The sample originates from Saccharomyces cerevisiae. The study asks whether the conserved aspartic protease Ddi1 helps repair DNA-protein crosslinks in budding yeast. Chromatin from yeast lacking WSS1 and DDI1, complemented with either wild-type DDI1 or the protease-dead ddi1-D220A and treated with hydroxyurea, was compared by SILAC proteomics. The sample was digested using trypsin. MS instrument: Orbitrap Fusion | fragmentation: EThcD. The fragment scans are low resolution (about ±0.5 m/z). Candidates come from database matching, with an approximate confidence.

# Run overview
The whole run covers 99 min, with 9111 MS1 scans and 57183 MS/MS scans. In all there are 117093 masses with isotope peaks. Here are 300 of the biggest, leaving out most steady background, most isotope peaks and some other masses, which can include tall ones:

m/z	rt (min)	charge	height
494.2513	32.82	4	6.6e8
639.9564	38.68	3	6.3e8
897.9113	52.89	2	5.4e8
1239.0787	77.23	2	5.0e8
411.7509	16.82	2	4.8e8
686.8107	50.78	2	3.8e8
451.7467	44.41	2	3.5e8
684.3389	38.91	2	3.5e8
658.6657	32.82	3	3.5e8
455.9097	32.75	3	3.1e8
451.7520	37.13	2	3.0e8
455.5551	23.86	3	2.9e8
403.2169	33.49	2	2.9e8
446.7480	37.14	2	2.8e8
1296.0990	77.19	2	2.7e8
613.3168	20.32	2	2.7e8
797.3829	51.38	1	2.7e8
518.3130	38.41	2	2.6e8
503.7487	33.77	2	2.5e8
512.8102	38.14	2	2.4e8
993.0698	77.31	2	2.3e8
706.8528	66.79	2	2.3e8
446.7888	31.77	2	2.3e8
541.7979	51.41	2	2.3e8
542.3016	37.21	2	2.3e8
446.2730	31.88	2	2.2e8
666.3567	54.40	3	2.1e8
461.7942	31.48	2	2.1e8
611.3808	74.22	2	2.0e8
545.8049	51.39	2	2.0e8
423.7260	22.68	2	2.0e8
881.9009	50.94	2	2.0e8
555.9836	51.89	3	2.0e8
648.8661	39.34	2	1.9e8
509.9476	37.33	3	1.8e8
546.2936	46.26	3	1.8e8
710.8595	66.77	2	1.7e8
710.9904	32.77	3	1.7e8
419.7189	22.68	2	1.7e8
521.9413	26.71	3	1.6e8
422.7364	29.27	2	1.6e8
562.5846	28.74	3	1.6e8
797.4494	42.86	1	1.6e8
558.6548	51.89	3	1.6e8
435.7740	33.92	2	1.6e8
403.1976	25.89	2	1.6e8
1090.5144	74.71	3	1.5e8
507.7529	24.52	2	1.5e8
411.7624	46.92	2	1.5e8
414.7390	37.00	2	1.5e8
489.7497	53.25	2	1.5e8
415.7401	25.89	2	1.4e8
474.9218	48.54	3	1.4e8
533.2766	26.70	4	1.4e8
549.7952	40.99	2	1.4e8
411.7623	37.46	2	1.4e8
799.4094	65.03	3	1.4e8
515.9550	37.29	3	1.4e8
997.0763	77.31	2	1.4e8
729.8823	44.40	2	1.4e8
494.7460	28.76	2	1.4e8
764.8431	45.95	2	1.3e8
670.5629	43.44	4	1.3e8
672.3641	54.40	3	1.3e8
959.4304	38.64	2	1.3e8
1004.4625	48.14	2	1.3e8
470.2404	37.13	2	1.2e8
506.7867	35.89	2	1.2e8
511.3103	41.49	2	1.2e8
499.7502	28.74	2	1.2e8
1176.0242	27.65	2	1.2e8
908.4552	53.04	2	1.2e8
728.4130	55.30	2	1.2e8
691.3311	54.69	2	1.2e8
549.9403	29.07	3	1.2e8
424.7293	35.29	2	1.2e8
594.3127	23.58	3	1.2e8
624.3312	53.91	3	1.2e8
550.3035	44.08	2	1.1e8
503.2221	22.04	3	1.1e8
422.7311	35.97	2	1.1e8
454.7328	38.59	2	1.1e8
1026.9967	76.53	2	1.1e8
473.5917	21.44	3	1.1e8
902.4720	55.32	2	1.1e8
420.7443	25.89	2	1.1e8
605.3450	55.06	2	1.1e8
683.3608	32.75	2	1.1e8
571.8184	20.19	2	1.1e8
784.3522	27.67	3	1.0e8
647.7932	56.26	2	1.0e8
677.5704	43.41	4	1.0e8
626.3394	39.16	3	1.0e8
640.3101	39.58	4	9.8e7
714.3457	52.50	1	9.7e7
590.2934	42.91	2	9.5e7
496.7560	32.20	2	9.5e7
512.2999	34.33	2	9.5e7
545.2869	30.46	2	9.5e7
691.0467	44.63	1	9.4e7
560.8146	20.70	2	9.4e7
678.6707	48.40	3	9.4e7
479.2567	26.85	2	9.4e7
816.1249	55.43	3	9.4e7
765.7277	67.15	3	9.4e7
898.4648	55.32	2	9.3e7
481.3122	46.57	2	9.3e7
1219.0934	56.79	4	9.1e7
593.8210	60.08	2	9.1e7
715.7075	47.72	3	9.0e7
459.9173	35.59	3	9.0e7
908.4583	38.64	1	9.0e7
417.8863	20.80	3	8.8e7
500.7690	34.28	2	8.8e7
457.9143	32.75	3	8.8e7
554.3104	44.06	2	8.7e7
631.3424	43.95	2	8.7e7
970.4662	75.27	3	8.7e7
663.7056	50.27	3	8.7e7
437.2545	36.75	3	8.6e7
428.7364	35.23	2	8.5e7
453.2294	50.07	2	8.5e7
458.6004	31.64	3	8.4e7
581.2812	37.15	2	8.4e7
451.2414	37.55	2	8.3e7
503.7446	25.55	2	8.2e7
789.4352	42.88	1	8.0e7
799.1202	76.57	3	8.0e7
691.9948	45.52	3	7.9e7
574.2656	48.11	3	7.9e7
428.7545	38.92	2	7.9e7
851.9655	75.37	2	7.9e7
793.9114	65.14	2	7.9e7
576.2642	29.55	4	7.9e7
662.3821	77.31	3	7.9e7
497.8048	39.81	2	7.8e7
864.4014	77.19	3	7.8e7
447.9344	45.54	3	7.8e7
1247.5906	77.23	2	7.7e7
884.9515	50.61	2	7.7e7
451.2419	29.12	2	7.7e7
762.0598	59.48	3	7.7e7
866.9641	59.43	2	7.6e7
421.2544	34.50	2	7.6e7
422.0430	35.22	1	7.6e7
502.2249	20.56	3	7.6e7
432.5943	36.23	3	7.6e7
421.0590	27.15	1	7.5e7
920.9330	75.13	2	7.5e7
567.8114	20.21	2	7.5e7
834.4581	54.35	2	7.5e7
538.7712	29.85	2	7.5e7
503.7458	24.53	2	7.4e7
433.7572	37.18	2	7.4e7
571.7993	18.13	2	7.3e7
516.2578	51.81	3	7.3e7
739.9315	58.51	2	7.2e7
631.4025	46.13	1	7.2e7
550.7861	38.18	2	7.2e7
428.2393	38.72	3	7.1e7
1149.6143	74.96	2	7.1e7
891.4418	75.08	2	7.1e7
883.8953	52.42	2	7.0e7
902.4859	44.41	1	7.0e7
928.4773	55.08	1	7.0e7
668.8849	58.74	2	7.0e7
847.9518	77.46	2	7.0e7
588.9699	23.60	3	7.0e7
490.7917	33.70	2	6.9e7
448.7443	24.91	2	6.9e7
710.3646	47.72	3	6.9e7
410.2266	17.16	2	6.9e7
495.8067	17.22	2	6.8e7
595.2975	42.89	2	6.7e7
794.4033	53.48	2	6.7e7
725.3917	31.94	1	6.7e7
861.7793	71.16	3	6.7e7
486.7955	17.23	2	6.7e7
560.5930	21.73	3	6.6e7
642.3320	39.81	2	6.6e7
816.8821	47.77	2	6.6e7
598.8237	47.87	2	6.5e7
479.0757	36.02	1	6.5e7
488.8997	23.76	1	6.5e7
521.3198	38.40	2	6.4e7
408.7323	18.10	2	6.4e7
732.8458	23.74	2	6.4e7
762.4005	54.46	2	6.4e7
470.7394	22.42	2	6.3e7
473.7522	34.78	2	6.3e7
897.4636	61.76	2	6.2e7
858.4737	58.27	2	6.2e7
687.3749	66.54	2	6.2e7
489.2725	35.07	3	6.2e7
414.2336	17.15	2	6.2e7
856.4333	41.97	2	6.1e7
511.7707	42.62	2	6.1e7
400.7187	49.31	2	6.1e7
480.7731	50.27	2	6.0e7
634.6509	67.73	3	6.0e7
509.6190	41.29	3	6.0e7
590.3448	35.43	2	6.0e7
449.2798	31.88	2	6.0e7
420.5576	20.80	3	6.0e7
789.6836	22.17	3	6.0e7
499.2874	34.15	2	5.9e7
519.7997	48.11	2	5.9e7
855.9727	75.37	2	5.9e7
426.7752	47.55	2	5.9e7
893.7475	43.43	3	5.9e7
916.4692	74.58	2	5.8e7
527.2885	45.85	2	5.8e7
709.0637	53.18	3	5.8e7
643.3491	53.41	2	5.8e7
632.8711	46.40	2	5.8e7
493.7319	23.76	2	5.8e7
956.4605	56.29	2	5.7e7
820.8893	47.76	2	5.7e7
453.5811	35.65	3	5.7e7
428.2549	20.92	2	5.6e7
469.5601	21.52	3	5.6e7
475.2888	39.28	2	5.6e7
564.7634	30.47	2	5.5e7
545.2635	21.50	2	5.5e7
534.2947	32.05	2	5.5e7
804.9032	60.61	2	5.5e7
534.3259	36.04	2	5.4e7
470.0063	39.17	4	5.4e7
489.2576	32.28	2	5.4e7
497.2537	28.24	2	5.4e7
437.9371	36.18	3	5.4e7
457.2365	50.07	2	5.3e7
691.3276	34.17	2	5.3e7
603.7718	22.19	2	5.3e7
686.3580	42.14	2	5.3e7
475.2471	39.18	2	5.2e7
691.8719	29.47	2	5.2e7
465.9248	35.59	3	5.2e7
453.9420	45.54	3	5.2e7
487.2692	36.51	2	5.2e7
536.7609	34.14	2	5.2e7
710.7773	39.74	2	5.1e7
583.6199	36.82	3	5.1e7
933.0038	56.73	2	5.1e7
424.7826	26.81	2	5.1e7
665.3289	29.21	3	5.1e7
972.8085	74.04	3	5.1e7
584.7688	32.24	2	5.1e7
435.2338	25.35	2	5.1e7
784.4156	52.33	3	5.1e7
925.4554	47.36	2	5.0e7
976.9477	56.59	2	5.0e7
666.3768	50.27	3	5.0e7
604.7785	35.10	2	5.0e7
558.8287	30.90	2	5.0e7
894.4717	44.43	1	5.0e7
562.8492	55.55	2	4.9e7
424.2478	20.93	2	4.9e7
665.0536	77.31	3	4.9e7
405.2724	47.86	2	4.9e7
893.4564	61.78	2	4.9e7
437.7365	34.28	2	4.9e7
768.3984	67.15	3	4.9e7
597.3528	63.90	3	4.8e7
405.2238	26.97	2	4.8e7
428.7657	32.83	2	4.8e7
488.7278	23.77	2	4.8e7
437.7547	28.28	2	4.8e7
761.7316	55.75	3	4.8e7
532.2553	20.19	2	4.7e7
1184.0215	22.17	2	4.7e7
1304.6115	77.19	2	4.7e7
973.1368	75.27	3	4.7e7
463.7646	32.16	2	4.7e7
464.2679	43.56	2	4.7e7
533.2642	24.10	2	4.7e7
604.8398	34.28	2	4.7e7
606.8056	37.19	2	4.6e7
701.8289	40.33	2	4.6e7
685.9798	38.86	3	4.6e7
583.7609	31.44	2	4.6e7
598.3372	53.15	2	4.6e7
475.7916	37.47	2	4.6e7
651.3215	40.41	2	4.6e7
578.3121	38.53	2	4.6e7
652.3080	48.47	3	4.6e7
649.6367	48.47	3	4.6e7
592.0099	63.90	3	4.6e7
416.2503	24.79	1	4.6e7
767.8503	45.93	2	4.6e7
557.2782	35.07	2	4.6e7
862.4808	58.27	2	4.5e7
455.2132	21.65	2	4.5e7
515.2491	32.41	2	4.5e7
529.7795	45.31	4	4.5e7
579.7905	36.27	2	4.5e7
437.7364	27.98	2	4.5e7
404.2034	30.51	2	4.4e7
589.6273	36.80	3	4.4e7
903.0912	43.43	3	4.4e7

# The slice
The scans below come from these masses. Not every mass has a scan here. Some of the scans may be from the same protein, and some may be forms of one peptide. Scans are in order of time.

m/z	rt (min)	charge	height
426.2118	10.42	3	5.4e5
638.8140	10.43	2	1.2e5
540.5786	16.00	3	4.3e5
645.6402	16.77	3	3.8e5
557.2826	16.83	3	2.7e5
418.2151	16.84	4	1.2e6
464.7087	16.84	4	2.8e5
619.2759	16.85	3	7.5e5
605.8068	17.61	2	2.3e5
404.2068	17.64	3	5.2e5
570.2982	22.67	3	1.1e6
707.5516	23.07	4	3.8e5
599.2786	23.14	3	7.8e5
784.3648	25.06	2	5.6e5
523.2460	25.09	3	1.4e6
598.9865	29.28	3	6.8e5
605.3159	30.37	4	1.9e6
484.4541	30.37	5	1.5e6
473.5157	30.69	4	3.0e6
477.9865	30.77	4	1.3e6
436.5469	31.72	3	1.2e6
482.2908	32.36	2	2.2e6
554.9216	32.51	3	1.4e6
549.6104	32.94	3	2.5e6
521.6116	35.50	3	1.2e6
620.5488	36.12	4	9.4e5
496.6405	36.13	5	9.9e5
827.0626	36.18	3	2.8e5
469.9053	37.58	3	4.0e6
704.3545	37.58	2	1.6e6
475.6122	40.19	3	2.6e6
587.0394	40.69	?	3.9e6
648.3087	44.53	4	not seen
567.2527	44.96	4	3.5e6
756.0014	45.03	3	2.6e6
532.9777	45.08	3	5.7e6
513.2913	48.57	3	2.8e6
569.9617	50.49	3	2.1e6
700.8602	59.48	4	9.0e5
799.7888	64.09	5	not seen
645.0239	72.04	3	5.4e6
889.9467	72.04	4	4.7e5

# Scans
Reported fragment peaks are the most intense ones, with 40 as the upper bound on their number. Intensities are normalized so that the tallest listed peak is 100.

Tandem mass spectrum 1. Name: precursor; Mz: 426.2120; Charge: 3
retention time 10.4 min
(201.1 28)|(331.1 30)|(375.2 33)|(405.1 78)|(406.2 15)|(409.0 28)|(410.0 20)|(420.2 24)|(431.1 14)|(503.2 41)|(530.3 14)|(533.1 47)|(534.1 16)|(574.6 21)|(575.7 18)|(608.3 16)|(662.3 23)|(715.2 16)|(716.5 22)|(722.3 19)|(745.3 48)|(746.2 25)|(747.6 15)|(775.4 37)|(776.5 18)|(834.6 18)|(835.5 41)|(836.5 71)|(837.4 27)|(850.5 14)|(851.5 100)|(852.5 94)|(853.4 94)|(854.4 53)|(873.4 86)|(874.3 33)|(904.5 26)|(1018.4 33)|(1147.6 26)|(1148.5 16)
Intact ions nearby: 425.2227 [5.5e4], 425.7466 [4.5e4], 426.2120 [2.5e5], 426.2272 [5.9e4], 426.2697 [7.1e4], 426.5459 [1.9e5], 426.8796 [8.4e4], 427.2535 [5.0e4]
Ions assigned:
ion	m/z
z_3 +DEK	375.2
z_4 +K	503.2
z_6 +EL	745.3
z_7 +Q	873.4
c_3 +QMQ	405.1
c_4 +Q	533.1
c_5 +E	662.3
c_6 +L	775.4
c_8 +KD	1018.4
c_9 +E	1147.6
y_9^2 or c_9^2	574.6
precursor-H2O^3	420.2
Plausible peptides: {"QMQQELKDEK": "99%"}
Source protein: Eisosome protein 1 (EIS1, Q05050)

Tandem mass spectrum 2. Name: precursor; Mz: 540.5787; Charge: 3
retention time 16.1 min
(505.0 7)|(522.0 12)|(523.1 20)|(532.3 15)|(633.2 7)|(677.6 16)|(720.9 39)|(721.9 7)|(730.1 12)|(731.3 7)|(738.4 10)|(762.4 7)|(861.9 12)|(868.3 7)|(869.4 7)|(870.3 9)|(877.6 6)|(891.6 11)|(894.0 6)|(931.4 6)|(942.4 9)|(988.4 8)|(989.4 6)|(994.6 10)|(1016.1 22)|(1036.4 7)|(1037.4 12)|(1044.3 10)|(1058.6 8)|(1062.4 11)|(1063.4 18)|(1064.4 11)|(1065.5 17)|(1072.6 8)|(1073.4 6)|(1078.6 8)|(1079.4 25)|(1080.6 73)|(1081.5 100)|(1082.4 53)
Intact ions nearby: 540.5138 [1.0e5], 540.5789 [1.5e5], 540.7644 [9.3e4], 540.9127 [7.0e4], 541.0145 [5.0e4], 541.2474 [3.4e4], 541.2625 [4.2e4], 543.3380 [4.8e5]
Ions assigned:
ion	m/z
z_6	730.1
z_8 +EE	988.4
c_5	633.2
c_6 +E	762.4
c_7 +E	891.6
Plausible peptides: {"VMEQKEEESPEER": "80%"}
Source protein: General negative regulator of transcription subunit 3 (NOT3, P06102), if the peptide is right

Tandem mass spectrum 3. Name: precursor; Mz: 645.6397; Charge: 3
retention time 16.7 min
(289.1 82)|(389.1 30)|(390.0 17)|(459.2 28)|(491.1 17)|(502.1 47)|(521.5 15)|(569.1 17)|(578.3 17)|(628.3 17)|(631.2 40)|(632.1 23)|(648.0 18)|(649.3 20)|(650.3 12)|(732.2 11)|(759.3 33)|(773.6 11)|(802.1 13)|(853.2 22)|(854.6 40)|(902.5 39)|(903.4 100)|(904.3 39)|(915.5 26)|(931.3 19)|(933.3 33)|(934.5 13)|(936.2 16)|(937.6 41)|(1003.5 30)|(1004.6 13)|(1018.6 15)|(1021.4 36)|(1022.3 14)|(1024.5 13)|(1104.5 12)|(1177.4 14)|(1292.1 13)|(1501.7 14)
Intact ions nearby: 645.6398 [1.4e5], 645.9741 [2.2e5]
Ions assigned:
ion	m/z
y_7	931.3
z_3 +EEK	389.1
z_4 +L	502.1
z_5 +E	631.2
z_6 +Q	759.3
z_7 +R	915.5
z_16^2	902.5
c_2 +DR	289.1
c_4 +DS	491.1
c_5 +S	578.3
c_6 +A	649.3
c_10	1021.4
c_11 +R	1177.4
c_16^2	903.4
b_9^2 or y_12^3	459.2
Plausible peptides: {"DRDSSATPSSRQELEEK": "99%"}
Source protein: Transcription factor SPN1 (SPN1, Q06505)

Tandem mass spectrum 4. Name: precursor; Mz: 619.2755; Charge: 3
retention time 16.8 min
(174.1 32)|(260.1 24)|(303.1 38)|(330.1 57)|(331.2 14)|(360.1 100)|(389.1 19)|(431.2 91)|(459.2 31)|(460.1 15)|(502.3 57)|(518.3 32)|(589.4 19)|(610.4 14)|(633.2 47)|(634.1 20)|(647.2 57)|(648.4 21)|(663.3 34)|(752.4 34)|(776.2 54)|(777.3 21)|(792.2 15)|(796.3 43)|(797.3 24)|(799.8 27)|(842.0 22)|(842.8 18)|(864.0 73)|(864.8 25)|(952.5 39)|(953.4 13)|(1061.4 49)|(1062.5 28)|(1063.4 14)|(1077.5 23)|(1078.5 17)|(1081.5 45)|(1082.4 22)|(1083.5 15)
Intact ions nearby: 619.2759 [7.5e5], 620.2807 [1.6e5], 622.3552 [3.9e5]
Ions assigned:
ion	m/z
y_5	663.3
y_6 +E	792.2
y_8 +RE	1077.5
z_2 +EK	260.1
z_3 +E	389.1
z_4 +E	518.3
z_5 +E	647.2
z_6 +E	776.2
z_8 +RE	1061.4
c_1 +R	174.1
c_2 +E	303.1
c_3 +G	360.1
c_4 +A	431.2
c_5 +A	502.3
c_6 +M	633.2
c_7 +Y	796.3
c_8 +R	952.5
c_9 +E	1081.5
c_13^2	799.8
c_14^2 +E	864.0
Plausible peptides: {"REGAAMYREEEEEEK": "99%"}
Source protein: RNA polymerase-associated protein LEO1 (LEO1, P38439)

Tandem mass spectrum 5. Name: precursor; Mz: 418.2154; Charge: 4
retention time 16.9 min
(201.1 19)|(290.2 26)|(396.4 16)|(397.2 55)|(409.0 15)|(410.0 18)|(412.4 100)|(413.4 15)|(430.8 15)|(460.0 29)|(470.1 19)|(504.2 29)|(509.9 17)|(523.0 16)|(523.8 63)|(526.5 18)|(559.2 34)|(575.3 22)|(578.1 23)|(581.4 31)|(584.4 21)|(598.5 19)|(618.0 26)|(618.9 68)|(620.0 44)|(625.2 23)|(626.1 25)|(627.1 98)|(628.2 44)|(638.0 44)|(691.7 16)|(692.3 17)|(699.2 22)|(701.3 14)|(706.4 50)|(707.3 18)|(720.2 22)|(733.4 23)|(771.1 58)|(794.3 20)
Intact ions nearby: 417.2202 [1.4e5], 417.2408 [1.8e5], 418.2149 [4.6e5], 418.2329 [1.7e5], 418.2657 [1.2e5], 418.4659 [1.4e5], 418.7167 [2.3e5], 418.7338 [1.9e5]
Ions assigned:
ion	m/z
y_12^2	699.2
z_3 +HEK	397.2
z_5 +DL	625.2
z_10^2	584.4
c_3 +SKG	290.2
c_5 +DV	504.2
c_8^2 +DIK	430.8
c_10^2 +GE	523.8
c_11^2 +D	581.4
c_12^2 +L	638.0
c_13^2 +H	706.4
c_14^2 +E	771.1
z_8^2 or b_5-NH3	470.1
Plausible peptides: {"SKGDVDIKGEDLHEK": "99%"}
Source protein: Mediator of RNA polymerase II transcription subunit 5 (NUT1, P53114)

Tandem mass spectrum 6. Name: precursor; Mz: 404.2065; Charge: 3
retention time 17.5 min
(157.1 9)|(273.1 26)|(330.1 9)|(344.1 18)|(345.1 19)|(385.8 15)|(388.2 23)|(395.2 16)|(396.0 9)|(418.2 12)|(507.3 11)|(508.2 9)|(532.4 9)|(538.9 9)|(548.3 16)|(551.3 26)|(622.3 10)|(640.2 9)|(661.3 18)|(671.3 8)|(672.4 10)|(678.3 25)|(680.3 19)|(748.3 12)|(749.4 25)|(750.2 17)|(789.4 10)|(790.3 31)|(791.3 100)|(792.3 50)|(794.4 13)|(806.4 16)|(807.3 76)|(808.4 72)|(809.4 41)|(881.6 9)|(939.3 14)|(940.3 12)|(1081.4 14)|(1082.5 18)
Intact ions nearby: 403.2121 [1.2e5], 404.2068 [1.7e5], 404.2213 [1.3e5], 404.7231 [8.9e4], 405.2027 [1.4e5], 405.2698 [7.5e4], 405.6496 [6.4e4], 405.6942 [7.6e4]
Ions assigned:
ion	m/z
z_4	418.2
z_5 +N	532.4
z_6 +E	661.3
z_8 +DY	939.3
c_2 +VR	273.1
c_3 +D	388.2
c_4 +Y	551.3
c_5 +E	680.3
c_6 +N	794.4
c_9 +SIS	1081.4
y_3-NH3	330.1
z_9^2 or y_5	548.3
Plausible peptides: {"VRDYENSISK": "99%"}
Source protein: Cohesin subunit SCC3 (IRR1, P40541)

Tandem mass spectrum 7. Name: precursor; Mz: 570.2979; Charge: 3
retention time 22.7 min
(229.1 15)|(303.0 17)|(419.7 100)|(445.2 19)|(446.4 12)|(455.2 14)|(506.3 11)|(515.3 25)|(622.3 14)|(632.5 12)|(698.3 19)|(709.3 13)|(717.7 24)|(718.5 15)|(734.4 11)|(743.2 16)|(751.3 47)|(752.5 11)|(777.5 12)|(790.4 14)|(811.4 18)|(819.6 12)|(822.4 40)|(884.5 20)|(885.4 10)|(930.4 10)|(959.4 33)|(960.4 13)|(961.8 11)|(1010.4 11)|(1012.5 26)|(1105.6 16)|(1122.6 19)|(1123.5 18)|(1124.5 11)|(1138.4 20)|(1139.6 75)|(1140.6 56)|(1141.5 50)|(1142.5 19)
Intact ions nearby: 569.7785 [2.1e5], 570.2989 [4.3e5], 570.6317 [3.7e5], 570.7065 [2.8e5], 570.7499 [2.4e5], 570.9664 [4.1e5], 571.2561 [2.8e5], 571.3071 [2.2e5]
Ions assigned:
ion	m/z
y_14^2	819.6
z_4	445.2
z_8	959.4
z_13^2	743.2
z_14^2 +H	811.4
b_7	734.4
c_6	622.3
c_7 +E	751.3
c_10 +KPE	1105.6
Plausible peptides: {"AHLVAIEKPEC[Carbamidomethyl]TGQR": "98%"}
Source protein: NADPH-dependent aldehyde reductase ARI1 (ARI1, P53111)

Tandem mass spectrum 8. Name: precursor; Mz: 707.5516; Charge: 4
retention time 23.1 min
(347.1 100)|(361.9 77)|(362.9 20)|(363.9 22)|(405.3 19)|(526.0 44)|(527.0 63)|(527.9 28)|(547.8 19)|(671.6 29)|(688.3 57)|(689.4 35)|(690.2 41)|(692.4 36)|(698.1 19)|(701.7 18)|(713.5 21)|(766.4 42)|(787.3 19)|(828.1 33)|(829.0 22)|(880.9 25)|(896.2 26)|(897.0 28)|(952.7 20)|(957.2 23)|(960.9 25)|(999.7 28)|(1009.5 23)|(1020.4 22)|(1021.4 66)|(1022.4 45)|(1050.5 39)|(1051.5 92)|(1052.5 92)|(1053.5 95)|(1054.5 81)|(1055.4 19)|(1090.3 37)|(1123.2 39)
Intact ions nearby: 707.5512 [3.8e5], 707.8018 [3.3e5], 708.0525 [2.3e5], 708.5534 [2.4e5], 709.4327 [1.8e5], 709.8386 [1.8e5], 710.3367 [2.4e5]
Ions assigned:
ion	m/z
y_16^2	960.9
z_7	787.3
z_12^2	701.7
z_13^2 +E	766.4
z_16^2 +EDE	952.7
z_19^2 +DPK	1123.2
c_9	1053.5
c_14^2	828.1
c_16^2 +EE	957.2
c_17^2 +E	1021.4
c_18^2 +H	1090.3
Plausible peptides: {"HSDVKDPKEDEELDEEEHDSAMDK": "90%"}
Source protein: U3 small nucleolar RNA-associated protein MPP10 (MPP10, P47083)

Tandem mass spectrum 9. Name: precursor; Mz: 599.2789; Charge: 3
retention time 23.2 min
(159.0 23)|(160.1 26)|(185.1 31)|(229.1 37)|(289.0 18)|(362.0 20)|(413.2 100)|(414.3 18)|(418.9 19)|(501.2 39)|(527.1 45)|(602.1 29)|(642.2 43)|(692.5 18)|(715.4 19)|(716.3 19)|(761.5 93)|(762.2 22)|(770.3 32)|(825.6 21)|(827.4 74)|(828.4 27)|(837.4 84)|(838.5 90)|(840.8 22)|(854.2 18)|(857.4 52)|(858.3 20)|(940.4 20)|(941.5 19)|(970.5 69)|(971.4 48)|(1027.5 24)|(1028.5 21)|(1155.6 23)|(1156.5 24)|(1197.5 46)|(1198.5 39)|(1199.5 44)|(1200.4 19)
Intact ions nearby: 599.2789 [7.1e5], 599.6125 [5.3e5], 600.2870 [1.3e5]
Ions assigned:
ion	m/z
y_2 +NR	289.0
y_6	715.4
z_1 +R	159.0
z_4 +VEN	501.2
z_5 +T	602.1
z_7 +QP	827.4
z_8 +L	940.4
z_9 +S	1027.5
z_10 +Q	1155.6
z_13^2 +HND	761.5
c_3 +EEH	413.2
c_4 +N	527.1
c_5 +D	642.2
c_6 +Q	770.3
c_7 +S	857.4
c_8 +L	970.5
Plausible peptides: {"EEHNDQSLQPTVENR": "99%"}
Source protein: Transcription factor SPN1 (SPN1, Q06505)

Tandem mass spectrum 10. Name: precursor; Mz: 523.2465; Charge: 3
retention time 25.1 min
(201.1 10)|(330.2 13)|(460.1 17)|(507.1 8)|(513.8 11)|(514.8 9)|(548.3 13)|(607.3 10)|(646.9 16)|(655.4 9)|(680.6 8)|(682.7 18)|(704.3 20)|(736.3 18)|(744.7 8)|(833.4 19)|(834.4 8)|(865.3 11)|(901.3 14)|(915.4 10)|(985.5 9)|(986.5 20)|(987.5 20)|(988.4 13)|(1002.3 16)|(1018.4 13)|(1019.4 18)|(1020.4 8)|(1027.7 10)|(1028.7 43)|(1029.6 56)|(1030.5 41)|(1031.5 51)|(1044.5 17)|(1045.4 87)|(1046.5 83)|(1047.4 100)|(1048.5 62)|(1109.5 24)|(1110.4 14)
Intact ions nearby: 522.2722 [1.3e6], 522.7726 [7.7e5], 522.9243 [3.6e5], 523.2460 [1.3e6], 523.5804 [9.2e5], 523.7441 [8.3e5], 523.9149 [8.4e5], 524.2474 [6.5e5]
Ions assigned:
ion	m/z
z_5	607.3
z_6 +E	736.3
z_7 +E	865.3
c_6	548.3
c_7 +R	704.3
c_8 +E	833.4
c_10 +EF	1109.5
z_4 or b_5	460.1
z_11^2 or b_12^2	646.9
Plausible peptides: {"TSAEAAREEFAEEK": "95%"}
Source protein: U3 small nucleolar RNA-associated protein MPP10 (MPP10, P47083)

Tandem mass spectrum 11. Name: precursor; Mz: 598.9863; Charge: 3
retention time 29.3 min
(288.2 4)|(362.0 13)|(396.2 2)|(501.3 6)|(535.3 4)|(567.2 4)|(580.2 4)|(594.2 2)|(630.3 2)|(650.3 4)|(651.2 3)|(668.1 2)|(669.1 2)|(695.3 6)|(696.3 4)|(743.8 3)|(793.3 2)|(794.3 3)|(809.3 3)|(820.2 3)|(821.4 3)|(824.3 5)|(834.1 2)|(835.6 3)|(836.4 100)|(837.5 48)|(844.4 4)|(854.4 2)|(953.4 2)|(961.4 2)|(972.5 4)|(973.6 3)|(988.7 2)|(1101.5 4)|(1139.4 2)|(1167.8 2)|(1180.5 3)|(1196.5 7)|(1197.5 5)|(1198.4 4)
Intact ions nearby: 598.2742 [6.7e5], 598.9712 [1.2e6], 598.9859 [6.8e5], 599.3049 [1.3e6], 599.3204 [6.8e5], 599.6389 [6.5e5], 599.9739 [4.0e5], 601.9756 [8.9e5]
Ions assigned:
ion	m/z
y_2 +LR	288.2
y_9^3	362.0
z_5	567.2
z_6 +Q	695.3
z_7 +E	824.3
z_8 +E	953.4
c_4	501.3
c_5 +E	630.3
c_8 +VNE	972.5
c_9 +E	1101.5
Plausible peptides: {"RLLTEVNEEQASHLR": "90%"}
Source protein: Protein SSO1 (SSO1, P32867)

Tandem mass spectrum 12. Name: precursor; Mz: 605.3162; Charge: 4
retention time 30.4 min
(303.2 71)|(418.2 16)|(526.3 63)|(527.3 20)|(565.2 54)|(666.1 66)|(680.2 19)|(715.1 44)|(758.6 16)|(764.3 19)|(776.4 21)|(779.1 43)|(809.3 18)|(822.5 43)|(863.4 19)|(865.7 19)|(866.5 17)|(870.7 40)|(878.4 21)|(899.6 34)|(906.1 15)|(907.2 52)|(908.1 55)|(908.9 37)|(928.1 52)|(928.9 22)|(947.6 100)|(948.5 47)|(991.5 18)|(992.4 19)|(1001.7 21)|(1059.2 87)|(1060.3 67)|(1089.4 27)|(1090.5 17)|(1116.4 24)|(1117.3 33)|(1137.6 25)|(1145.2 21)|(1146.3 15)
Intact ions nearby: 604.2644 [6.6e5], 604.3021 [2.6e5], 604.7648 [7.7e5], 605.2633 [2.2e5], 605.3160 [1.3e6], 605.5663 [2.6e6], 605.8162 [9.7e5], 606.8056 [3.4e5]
Ions assigned:
ion	m/z
y_16^2	878.4
z_5	526.3
z_7 +SY	776.4
z_8 +S	863.4
z_9 +Q	991.5
z_12^2 +KPN	666.1
z_16^2	870.7
z_17^2 +D	928.1
z_18^2 +F	1001.7
z_19^2 +D	1059.2
c_2 +ER	303.2
c_3 +D	418.2
c_4 +F	565.2
c_5 +D	680.2
c_9	1089.4
c_12^2 +KPN	715.1
c_14^2 +QS	822.5
c_16^2 +SY	947.6
c_19^2 +KPI	1116.4
c_13^2 or y_14^2	779.1
y_20^2 or c_20^2	1145.2
Plausible peptides: {"ERDFDQAPLKPNQSSYKPIGK": "99%"}
Source protein: Actin-binding protein (ABP1, P15891)

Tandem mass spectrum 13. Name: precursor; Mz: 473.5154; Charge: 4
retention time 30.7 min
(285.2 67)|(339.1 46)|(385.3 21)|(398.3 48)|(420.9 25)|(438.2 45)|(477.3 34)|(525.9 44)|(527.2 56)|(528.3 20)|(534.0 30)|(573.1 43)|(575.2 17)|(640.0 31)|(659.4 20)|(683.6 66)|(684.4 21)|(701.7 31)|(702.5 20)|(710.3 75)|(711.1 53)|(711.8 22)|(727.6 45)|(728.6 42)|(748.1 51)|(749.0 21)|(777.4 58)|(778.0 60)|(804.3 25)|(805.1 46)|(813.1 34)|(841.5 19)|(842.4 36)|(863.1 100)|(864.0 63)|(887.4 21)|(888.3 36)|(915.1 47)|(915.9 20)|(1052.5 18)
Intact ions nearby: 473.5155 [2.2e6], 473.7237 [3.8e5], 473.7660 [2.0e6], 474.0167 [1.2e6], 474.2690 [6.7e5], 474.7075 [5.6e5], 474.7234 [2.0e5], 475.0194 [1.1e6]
Ions assigned:
ion	m/z
c_9	841.5
Plausible peptides: {"AILPGASTIPASNNPSKPR": "70%"}
Source protein: Activator of stress genes 1 (ASG1, P40467), if the peptide is right

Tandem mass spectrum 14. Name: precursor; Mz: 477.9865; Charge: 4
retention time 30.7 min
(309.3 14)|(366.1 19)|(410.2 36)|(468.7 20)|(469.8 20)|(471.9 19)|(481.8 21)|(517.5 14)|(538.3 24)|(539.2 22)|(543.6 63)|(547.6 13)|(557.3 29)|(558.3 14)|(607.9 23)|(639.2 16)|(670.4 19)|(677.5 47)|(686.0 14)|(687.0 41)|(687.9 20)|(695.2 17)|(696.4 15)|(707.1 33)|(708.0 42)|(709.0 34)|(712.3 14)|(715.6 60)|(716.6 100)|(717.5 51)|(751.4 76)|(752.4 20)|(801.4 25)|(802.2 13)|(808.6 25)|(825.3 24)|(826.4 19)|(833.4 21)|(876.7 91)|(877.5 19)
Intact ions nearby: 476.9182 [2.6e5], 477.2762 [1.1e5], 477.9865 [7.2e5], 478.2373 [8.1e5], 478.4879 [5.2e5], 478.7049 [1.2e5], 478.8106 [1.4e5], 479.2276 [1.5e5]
Ions assigned:
ion	m/z
y_6	712.3
z_4	538.3
z_5 +T	639.2
z_7 +EG	825.3
z_8^2 +H	481.8
z_11^2 +IYD	677.5
z_13^2 +TF	801.4
c_2 +KY	309.3
c_3 +T	410.2
c_4 +F	557.3
c_5 +I	670.4
c_6 +Y	833.4
c_8^2 +DH	543.6
c_9^2 +E	607.9
c_11^2 +GT	687.0
c_12^2 +E	751.4
c_14^2 +LH	876.7
Plausible peptides: {"KYTFIYDHEGTELHR": "99%"}
Source protein: U3 small nucleolar RNA-associated protein 7 (UTP7, P40055)

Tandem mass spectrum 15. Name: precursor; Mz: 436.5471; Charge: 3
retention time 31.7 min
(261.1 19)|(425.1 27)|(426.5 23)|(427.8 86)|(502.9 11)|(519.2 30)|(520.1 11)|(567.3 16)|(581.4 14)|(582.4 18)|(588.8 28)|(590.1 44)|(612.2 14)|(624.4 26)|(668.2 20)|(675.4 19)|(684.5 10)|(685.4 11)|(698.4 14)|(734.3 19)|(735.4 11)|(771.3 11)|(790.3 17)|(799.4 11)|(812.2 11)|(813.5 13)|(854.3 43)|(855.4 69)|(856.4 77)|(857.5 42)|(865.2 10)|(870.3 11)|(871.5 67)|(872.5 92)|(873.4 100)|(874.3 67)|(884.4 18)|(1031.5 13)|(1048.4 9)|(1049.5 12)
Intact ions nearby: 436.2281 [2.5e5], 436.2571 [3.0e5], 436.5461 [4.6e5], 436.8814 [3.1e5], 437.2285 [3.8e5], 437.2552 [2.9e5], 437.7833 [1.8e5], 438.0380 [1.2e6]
Ions assigned:
ion	m/z
z_3 +FFK	425.1
z_5 +HI	675.4
z_6 +D	790.3
z_8 +EE	1048.4
z_9^2 +K	588.8
b_9^2	581.4
c_2 +DK	261.1
c_4 +EE	519.2
c_6 +DH	771.3
c_7 +I	884.4
c_8 +F	1031.5
c_9^2 +F	590.1
Plausible peptides: {"DKEEDHIFFK": "99%"}
Source protein: Nucleoporin NUP84 (NUP84, P52891)

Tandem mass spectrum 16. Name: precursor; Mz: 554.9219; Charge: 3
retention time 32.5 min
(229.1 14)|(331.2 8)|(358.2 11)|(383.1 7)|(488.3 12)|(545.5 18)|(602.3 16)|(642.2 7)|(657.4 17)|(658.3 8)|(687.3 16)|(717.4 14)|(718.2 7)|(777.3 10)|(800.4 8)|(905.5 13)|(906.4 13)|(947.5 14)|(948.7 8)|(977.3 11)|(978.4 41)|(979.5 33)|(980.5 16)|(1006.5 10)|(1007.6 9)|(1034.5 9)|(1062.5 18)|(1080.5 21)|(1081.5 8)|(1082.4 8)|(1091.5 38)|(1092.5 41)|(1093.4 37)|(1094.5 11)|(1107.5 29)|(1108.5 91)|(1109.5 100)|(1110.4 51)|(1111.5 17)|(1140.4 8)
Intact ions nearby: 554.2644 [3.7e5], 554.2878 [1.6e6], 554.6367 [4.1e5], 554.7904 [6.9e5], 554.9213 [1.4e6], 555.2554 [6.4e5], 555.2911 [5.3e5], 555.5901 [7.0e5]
Ions assigned:
ion	m/z
z_4	488.3
z_5 +N	602.3
z_6 +D	717.4
z_9 +YLF	1140.4
c_6	687.3
c_7 +L	800.4
c_8 +F	947.5
c_9 +D	1062.5
Plausible peptides: {"ASNHPYLFDNAEER": "90%"}
Source protein: Chromo domain-containing protein 1 (CHD1, P32657)

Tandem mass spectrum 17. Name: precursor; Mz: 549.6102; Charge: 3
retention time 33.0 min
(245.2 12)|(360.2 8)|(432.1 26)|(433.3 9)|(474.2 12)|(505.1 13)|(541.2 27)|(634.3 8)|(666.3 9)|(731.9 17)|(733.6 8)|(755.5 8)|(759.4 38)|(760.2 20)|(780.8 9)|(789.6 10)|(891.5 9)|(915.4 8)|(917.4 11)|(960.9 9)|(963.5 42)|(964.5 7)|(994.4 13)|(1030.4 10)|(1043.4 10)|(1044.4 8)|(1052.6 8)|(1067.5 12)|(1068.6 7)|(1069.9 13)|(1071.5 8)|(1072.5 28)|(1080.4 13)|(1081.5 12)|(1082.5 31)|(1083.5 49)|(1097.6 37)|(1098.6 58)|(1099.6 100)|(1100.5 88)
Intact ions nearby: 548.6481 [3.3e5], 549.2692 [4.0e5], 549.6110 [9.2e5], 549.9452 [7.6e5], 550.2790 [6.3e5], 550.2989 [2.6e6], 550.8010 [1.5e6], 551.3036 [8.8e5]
Ions assigned:
ion	m/z
y_5	505.1
y_6 +E	634.3
z_4	432.1
z_10	1043.4
z_14^2	780.8
c_2 +AR	245.2
c_3 +D	360.2
c_4 +N	474.2
c_8	917.4
c_9 +L	1030.4
c_14^2	759.4
Plausible peptides: {"ARDNMAIQLEGAETK": "99%"}
Source protein: Uncharacterized protein RSN1 (RSN1, Q03516)

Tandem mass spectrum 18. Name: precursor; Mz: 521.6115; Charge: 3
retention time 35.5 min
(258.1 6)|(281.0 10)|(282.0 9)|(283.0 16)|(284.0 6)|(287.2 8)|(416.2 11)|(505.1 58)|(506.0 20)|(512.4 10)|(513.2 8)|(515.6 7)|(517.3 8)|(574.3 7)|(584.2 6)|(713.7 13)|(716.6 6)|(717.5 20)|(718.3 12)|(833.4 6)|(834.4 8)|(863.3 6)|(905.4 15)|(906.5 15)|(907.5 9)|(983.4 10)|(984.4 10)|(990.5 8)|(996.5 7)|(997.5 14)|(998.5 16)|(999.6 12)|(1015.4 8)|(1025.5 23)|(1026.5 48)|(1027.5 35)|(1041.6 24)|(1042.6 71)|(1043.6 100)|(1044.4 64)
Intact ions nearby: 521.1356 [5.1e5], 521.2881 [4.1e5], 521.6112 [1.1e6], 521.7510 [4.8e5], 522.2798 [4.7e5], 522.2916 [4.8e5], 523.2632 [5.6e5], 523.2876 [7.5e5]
Ions assigned:
ion	m/z
c_2 +RI	287.2
c_3 +E	416.2
c_4 +T	517.3
c_13^2	717.5
y_2-NH3	258.1
Plausible peptides: {"RIETGDTSLIAMQK": "90%"}
Source protein: Transcription factor SPN1 (SPN1, Q06505)

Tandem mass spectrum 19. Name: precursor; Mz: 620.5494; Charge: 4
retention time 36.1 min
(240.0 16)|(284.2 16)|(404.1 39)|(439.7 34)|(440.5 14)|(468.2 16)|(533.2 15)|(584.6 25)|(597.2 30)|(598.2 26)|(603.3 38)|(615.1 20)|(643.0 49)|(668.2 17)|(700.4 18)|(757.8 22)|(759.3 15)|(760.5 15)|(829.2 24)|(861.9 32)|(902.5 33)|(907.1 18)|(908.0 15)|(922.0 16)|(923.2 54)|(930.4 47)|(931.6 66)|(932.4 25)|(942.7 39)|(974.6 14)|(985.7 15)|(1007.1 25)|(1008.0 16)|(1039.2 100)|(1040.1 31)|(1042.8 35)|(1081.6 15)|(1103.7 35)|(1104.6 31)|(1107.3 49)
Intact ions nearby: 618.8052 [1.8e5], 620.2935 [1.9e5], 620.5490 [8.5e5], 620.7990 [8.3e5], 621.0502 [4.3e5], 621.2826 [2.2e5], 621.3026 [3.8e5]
Ions assigned:
ion	m/z
y_2 +HK	284.2
z_4	468.2
z_5 +E	597.2
z_6 +A	668.2
z_10	1081.6
z_15^2	861.9
z_17^2 +LL	974.6
z_18^2 +E	1039.2
z_19^2 +E	1103.7
c_3 +EQE	404.1
c_4 +E	533.2
c_6 +LL	759.3
c_10^2	643.0
c_11^2 +D	700.4
c_12^2 +D	757.8
c_15^2 +LAN	907.1
c_16^2 +A	942.7
c_17^2 +E	1007.1
c_18^2 +A	1042.8
c_19^2 +E	1107.3
b_2-H2O	240.0
Plausible peptides: {"EQEELLKPYHDDLANAEAEHK": "99%"}
Source protein: Eisosome protein 1 (EIS1, Q05050)

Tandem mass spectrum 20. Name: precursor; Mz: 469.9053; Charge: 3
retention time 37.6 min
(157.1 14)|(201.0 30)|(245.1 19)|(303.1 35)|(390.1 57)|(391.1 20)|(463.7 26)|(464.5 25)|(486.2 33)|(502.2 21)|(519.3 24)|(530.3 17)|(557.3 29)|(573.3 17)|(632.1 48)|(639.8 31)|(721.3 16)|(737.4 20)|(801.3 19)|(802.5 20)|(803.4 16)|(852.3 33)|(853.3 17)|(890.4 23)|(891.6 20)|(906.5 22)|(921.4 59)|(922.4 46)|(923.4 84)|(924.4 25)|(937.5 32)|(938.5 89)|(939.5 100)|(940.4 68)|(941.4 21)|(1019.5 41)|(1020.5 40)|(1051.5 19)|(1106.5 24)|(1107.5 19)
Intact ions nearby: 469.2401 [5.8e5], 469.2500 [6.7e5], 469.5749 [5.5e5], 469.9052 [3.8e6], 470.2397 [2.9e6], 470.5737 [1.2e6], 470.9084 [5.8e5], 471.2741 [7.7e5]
Ions assigned:
ion	m/z
y_4	502.2
y_5 +A	573.3
y_7 +WF	906.5
z_2 +NK	245.1
z_4 +QI	486.2
z_5 +A	557.3
z_7 +WF	890.4
z_8 +E	1019.5
z_9 +S	1106.5
z_10^2 +R	632.1
c_2 +ER	303.1
c_3 +S	390.1
c_4 +E	519.3
c_6 +WF	852.3
c_7 +A	923.4
c_8 +Q	1051.5
c_10^2 or y_10^2	639.8
Plausible peptides: {"ERSEWFAQINK": "99%"}
Source protein: Acetolactate synthase catalytic subunit, mitochondrial (ILV2, P07342)

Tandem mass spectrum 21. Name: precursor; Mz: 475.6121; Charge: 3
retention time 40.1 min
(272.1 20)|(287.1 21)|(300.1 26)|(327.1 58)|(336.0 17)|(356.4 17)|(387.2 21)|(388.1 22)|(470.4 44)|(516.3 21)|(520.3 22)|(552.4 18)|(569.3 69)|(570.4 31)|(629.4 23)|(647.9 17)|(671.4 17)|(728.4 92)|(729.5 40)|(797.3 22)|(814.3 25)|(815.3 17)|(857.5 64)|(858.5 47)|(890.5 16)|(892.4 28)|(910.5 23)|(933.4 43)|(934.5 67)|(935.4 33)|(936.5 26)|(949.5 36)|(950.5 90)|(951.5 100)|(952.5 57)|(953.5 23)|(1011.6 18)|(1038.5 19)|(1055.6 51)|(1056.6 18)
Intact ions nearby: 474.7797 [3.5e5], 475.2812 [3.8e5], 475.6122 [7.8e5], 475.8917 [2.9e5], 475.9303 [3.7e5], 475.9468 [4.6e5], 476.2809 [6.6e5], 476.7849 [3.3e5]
Ions assigned:
ion	m/z
y_2 +PR	272.1
y_3 +D	387.2
z_5	569.3
z_7 +VE	797.3
z_8 +I	910.5
z_9 +Q	1038.5
b_6^2	356.4
c_2 +RI	287.1
c_3 +T	388.1
c_4 +Q	516.3
c_5 +I	629.4
c_6 +V	728.4
c_7 +E	857.5
c_9 +VV	1055.6
Plausible peptides: {"RITQIVEVVDPR": "99%"}
Source protein: ATP-dependent RNA helicase DBP3 (DBP3, P20447)

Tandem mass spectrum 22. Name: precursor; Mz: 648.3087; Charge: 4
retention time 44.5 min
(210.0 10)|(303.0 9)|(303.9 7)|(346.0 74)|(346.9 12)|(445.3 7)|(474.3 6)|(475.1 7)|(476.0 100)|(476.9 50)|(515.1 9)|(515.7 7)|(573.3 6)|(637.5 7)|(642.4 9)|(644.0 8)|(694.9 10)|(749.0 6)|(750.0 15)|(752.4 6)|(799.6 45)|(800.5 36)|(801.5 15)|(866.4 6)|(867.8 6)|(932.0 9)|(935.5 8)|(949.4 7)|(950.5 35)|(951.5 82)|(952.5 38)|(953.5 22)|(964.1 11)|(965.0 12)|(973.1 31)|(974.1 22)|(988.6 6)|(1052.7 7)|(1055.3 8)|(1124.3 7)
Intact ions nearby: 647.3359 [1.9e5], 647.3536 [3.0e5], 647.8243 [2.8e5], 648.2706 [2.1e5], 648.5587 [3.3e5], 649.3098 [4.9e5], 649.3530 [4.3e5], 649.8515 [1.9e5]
Ions assigned:
ion	m/z
c_4	474.3
c_12^2	694.9
Plausible peptides: {"GYHVQVTARDEDDLDENELLMK": "90%"}
Source protein: Actin-binding protein (ABP1, P15891)

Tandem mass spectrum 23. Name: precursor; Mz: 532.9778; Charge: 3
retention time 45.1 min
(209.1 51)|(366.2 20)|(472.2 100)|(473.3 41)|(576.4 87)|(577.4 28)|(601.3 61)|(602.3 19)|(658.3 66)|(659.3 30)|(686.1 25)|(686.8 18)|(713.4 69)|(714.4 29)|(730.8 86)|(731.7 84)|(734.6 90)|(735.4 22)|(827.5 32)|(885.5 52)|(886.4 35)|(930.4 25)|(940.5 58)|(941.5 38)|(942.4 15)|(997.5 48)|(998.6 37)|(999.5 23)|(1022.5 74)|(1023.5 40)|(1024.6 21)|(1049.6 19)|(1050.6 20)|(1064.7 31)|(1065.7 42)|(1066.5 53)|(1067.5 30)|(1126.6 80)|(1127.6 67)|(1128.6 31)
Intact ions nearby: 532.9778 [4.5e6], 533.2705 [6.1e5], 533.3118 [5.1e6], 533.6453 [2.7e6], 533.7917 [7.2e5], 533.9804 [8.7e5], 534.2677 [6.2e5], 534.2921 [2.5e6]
Ions assigned: no ion series assigned
Plausible peptides: unknown

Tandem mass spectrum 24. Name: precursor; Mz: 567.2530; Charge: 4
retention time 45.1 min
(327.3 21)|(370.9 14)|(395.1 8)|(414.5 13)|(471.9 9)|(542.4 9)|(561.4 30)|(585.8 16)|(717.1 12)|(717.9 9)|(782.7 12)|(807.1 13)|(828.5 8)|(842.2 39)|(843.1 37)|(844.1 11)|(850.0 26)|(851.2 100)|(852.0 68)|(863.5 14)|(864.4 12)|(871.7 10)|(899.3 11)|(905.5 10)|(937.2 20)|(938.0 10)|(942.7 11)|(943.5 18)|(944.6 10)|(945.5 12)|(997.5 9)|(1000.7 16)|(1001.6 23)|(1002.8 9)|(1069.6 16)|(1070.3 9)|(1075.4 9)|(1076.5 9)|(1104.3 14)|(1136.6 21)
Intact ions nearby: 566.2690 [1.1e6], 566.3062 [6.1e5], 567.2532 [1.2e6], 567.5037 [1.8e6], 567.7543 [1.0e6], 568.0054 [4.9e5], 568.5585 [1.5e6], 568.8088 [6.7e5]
Ions assigned:
ion	m/z
y_10^2	585.8
z_15^2	863.5
z_17^2 +EF	1001.6
b_8	997.5
c_3 +TFE	395.1
c_4 +F	542.4
c_7 +LDE	899.3
Plausible peptides: {"TFEFLDEDVPDDSSNRDHK": "99%"}
Source protein: Zuotin (ZUO1, P32527)

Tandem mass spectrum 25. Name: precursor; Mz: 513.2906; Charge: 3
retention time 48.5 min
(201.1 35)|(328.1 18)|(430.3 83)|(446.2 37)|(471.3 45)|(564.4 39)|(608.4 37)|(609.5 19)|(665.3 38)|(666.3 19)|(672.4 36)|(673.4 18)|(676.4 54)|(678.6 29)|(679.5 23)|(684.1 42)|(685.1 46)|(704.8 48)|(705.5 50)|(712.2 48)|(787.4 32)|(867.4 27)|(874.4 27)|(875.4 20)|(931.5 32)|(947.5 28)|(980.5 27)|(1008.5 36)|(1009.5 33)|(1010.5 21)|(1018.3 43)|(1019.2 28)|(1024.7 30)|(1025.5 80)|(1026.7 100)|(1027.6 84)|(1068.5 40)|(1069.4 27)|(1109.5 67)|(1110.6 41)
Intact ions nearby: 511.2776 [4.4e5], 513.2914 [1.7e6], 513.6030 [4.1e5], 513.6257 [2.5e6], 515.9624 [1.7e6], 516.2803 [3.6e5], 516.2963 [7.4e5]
Ions assigned:
ion	m/z
y_4	446.2
y_9	947.5
z_4	430.3
z_6 +IE	672.4
z_7 +D	787.4
z_8 +S	874.4
z_9 +G	931.5
z_10 +H	1068.5
z_13^2 +LGI	676.4
z_14^2 +A	712.2
c_5	471.3
c_6 +H	608.4
c_7 +G	665.3
c_9 +SD	867.4
c_10 +I	980.5
c_11 +E	1109.5
c_14^2 +SVL	704.8
Plausible peptides: {"VALGIHGSDIESVLK": "99%"}
Source protein: Ribonucleoside-diphosphate reductase large chain 2 (RNR3, P21672)

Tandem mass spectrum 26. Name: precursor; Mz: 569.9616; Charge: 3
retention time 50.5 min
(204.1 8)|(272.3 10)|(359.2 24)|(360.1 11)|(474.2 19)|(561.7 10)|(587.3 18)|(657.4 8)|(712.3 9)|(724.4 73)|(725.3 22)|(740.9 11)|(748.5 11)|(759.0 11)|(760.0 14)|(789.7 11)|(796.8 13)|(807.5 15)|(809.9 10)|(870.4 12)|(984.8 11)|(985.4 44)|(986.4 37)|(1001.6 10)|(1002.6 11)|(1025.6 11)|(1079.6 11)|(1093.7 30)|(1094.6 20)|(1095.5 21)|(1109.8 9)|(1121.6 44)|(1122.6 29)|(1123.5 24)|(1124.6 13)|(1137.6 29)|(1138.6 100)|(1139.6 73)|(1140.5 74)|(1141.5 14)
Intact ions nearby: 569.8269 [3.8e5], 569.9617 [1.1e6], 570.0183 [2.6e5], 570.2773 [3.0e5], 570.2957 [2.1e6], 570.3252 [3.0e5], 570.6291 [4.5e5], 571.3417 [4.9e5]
Ions assigned:
ion	m/z
y_2 +GK	204.1
y_9	1001.6
y_13^2	748.5
z_8	870.4
z_9 +D	985.4
z_10 +H	1122.6
b_9	1121.6
c_3 +VIE	359.2
c_4 +D	474.2
c_6 +LH	724.4
c_8 +DW	1025.6
c_9 +I	1138.6
z_10^2 or b_9^2	561.7
y_6 or c_5	587.3
Plausible peptides: {"VIEDLHDWINPATGK": "99%"}
Source protein: Ribonucleoside-diphosphate reductase large chain 2 (RNR3, P21672)

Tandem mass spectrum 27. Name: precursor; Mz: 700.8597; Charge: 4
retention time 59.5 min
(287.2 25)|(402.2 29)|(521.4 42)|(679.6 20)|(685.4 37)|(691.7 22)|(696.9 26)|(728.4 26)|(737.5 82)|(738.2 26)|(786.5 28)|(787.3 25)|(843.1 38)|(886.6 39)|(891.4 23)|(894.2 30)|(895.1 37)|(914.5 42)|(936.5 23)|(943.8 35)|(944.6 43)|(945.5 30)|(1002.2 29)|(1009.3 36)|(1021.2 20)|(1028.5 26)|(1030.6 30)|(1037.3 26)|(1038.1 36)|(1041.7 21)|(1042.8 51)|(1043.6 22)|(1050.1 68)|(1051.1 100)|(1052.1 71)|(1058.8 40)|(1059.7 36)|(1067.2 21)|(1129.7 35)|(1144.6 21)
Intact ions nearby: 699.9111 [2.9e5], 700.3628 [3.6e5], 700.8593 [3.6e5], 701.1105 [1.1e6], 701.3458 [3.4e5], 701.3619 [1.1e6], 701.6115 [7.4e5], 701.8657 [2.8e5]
Ions assigned:
ion	m/z
y_13^2	737.5
y_19^2	1067.2
z_7	728.4
z_10 +ELA	1041.7
z_15^2	843.1
z_16^2 +S	886.6
z_17^2 +D	943.8
z_19^2 +TE	1058.8
c_2 +LR	287.2
c_3 +D	402.2
c_6 +LGI	685.4
c_7 +T	786.5
c_9 +ED	1030.6
c_17^2	1002.2
c_20^2 +AAL	1129.7
precursor-NH3^4	696.9
Plausible peptides: {"LRDLGITEDSQVDWDELAALKPGMK": "99%"}
Source protein: DNA-binding protein REB1 (REB1, P21538)

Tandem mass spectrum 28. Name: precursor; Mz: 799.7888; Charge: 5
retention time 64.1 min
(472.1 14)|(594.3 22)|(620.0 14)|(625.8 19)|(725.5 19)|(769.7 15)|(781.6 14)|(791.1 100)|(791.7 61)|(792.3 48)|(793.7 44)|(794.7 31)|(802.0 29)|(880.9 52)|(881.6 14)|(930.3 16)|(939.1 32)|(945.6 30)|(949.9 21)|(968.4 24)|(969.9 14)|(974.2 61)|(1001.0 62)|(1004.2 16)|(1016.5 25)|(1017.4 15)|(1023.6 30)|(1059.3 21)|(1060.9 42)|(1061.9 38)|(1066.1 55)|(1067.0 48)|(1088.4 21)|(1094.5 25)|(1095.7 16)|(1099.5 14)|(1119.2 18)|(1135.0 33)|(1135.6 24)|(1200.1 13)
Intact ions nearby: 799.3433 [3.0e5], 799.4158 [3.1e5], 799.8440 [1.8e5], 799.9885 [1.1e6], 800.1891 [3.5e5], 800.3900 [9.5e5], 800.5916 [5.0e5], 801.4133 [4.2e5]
Ions assigned:
ion	m/z
y_8	945.6
z_19^2	1060.9
c_5	594.3
c_10	1094.5
y_20^2 or z_30^3	1135.0
Plausible peptides: {"SIVYNNIEGSDFKPYMDALNIGKDDLHLDGELQDR": "90%"}
Source protein: Cell membrane protein YLR413W (YLR413W, Q06689)

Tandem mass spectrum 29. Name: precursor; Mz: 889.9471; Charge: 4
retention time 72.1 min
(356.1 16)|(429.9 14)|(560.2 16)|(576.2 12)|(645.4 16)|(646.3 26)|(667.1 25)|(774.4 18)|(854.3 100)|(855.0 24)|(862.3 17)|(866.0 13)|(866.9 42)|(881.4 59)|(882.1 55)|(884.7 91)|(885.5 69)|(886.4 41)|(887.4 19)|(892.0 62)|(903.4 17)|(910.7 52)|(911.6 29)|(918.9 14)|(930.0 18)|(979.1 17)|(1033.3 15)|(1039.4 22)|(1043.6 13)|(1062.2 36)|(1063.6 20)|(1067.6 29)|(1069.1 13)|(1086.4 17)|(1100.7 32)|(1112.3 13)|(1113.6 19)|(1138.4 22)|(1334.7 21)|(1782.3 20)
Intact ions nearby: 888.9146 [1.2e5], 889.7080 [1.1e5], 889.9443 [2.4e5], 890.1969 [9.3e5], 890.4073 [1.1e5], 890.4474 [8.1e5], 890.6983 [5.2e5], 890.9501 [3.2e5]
Ions assigned:
ion	m/z
y_5	560.2
y_15^2	862.3
y_16^2 +L	918.9
y_28^3	1067.6
z_3 +KPK	356.1
z_6 +TST	645.4
z_7 +E	774.4
z_15^2	854.3
z_16^2 +L	910.7
z_17^2 +H	979.1
z_18^2 +E	1043.6
z_28^3	1062.2
c_5	576.2
c_19^2	1113.6
c_8 or y_8	903.4
Plausible peptides: {"ELDSNVLDAWAQIEHLYPNQVMSLETSTKPK": "90%"}
Source protein: Carboxypeptidase Y (PRC1, P00729)

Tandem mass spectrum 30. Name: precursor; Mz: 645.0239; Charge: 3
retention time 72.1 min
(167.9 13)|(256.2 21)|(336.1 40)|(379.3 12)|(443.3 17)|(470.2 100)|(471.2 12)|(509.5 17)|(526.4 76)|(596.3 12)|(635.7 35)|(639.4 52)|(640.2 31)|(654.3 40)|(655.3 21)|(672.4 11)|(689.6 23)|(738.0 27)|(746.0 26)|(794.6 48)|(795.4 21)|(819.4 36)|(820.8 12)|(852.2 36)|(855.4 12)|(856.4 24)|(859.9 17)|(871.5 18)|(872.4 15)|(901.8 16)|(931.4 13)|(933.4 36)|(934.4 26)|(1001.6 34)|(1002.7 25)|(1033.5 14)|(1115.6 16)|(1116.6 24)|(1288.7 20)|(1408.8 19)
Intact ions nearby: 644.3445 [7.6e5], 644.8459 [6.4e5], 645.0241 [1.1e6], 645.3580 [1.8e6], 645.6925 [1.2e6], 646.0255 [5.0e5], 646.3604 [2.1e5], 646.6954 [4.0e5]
Ions assigned: no ion series assigned
Plausible peptides: unassigned

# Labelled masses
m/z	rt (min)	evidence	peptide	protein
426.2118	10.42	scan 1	QMQQELKDEK	EIS1
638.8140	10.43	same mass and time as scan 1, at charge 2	QMQQELKDEK	EIS1
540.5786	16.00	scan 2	VMEQKEEESPEER (uncertain)	NOT3, if the peptide is right
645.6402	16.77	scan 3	DRDSSATPSSRQELEEK	SPN1
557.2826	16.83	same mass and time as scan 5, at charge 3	SKGDVDIKGEDLHEK	NUT1
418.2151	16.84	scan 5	SKGDVDIKGEDLHEK	NUT1
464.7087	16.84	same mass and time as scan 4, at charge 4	REGAAMYREEEEEEK	LEO1
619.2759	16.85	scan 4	REGAAMYREEEEEEK	LEO1
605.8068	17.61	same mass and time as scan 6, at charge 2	VRDYENSISK	IRR1
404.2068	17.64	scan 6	VRDYENSISK	IRR1
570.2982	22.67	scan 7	AHLVAIEKPEC[Carbamidomethyl]TGQR	ARI1
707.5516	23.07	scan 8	HSDVKDPKEDEELDEEEHDSAMDK	MPP10
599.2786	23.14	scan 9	EEHNDQSLQPTVENR	SPN1
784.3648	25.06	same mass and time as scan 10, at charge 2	TSAEAAREEFAEEK	MPP10
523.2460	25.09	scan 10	TSAEAAREEFAEEK	MPP10
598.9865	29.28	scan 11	RLLTEVNEEQASHLR	SSO1
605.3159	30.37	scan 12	ERDFDQAPLKPNQSSYKPIGK	ABP1
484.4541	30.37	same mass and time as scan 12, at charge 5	ERDFDQAPLKPNQSSYKPIGK	ABP1
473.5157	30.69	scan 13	AILPGASTIPASNNPSKPR (uncertain)	ASG1, if the peptide is right
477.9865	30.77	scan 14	KYTFIYDHEGTELHR	UTP7
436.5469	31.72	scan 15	DKEEDHIFFK	NUP84
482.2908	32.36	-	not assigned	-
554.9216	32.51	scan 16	ASNHPYLFDNAEER	CHD1
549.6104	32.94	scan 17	ARDNMAIQLEGAETK	RSN1
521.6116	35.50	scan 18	RIETGDTSLIAMQK	SPN1
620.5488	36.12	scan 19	EQEELLKPYHDDLANAEAEHK	EIS1
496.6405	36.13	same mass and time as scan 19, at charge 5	EQEELLKPYHDDLANAEAEHK	EIS1
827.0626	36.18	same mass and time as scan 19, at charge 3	EQEELLKPYHDDLANAEAEHK	EIS1
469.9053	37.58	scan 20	ERSEWFAQINK	ILV2
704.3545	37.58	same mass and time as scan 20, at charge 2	ERSEWFAQINK	ILV2
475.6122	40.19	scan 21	RITQIVEVVDPR	DBP3
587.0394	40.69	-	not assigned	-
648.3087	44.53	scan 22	GYHVQVTARDEDDLDENELLMK	ABP1
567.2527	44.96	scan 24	TFEFLDEDVPDDSSNRDHK	ZUO1
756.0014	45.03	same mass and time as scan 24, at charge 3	TFEFLDEDVPDDSSNRDHK	ZUO1
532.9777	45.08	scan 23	not assigned	-
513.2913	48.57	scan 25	VALGIHGSDIESVLK	RNR3
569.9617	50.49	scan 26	VIEDLHDWINPATGK	RNR3
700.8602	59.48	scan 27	LRDLGITEDSQVDWDELAALKPGMK	REB1
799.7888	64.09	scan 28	SIVYNNIEGSDFKPYMDALNIGKDDLHLDGELQDR	YLR413W
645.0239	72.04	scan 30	not assigned	-
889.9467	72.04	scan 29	ELDSNVLDAWAQIEHLYPNQVMSLETSTKPK	PRC1

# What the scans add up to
- Scans 1 and 19: 2 peptides of Eisosome protein 1 (EIS1, Q05050). These scans cover residues 503-512 and 536-556 of its 843 residues.
- Scans 3, 9 and 18: 3 peptides of Transcription factor SPN1 (SPN1, Q06505). These scans cover residues 96-110, 114-130 and 179-192 of its 410 residues.
- Scans 8 and 10: 2 peptides of U3 small nucleolar RNA-associated protein MPP10 (MPP10, P47083). These scans cover residues 152-165 and 248-271 of its 593 residues.
- Scans 12 and 22: 2 peptides of Actin-binding protein (ABP1, P15891). These scans cover residues 113-134 and 210-230 of its 592 residues.
- Scans 25 and 26: 2 peptides of Ribonucleoside-diphosphate reductase large chain 2 (RNR3, P21672). These scans cover residues 97-111 and 174-188 of its 869 residues.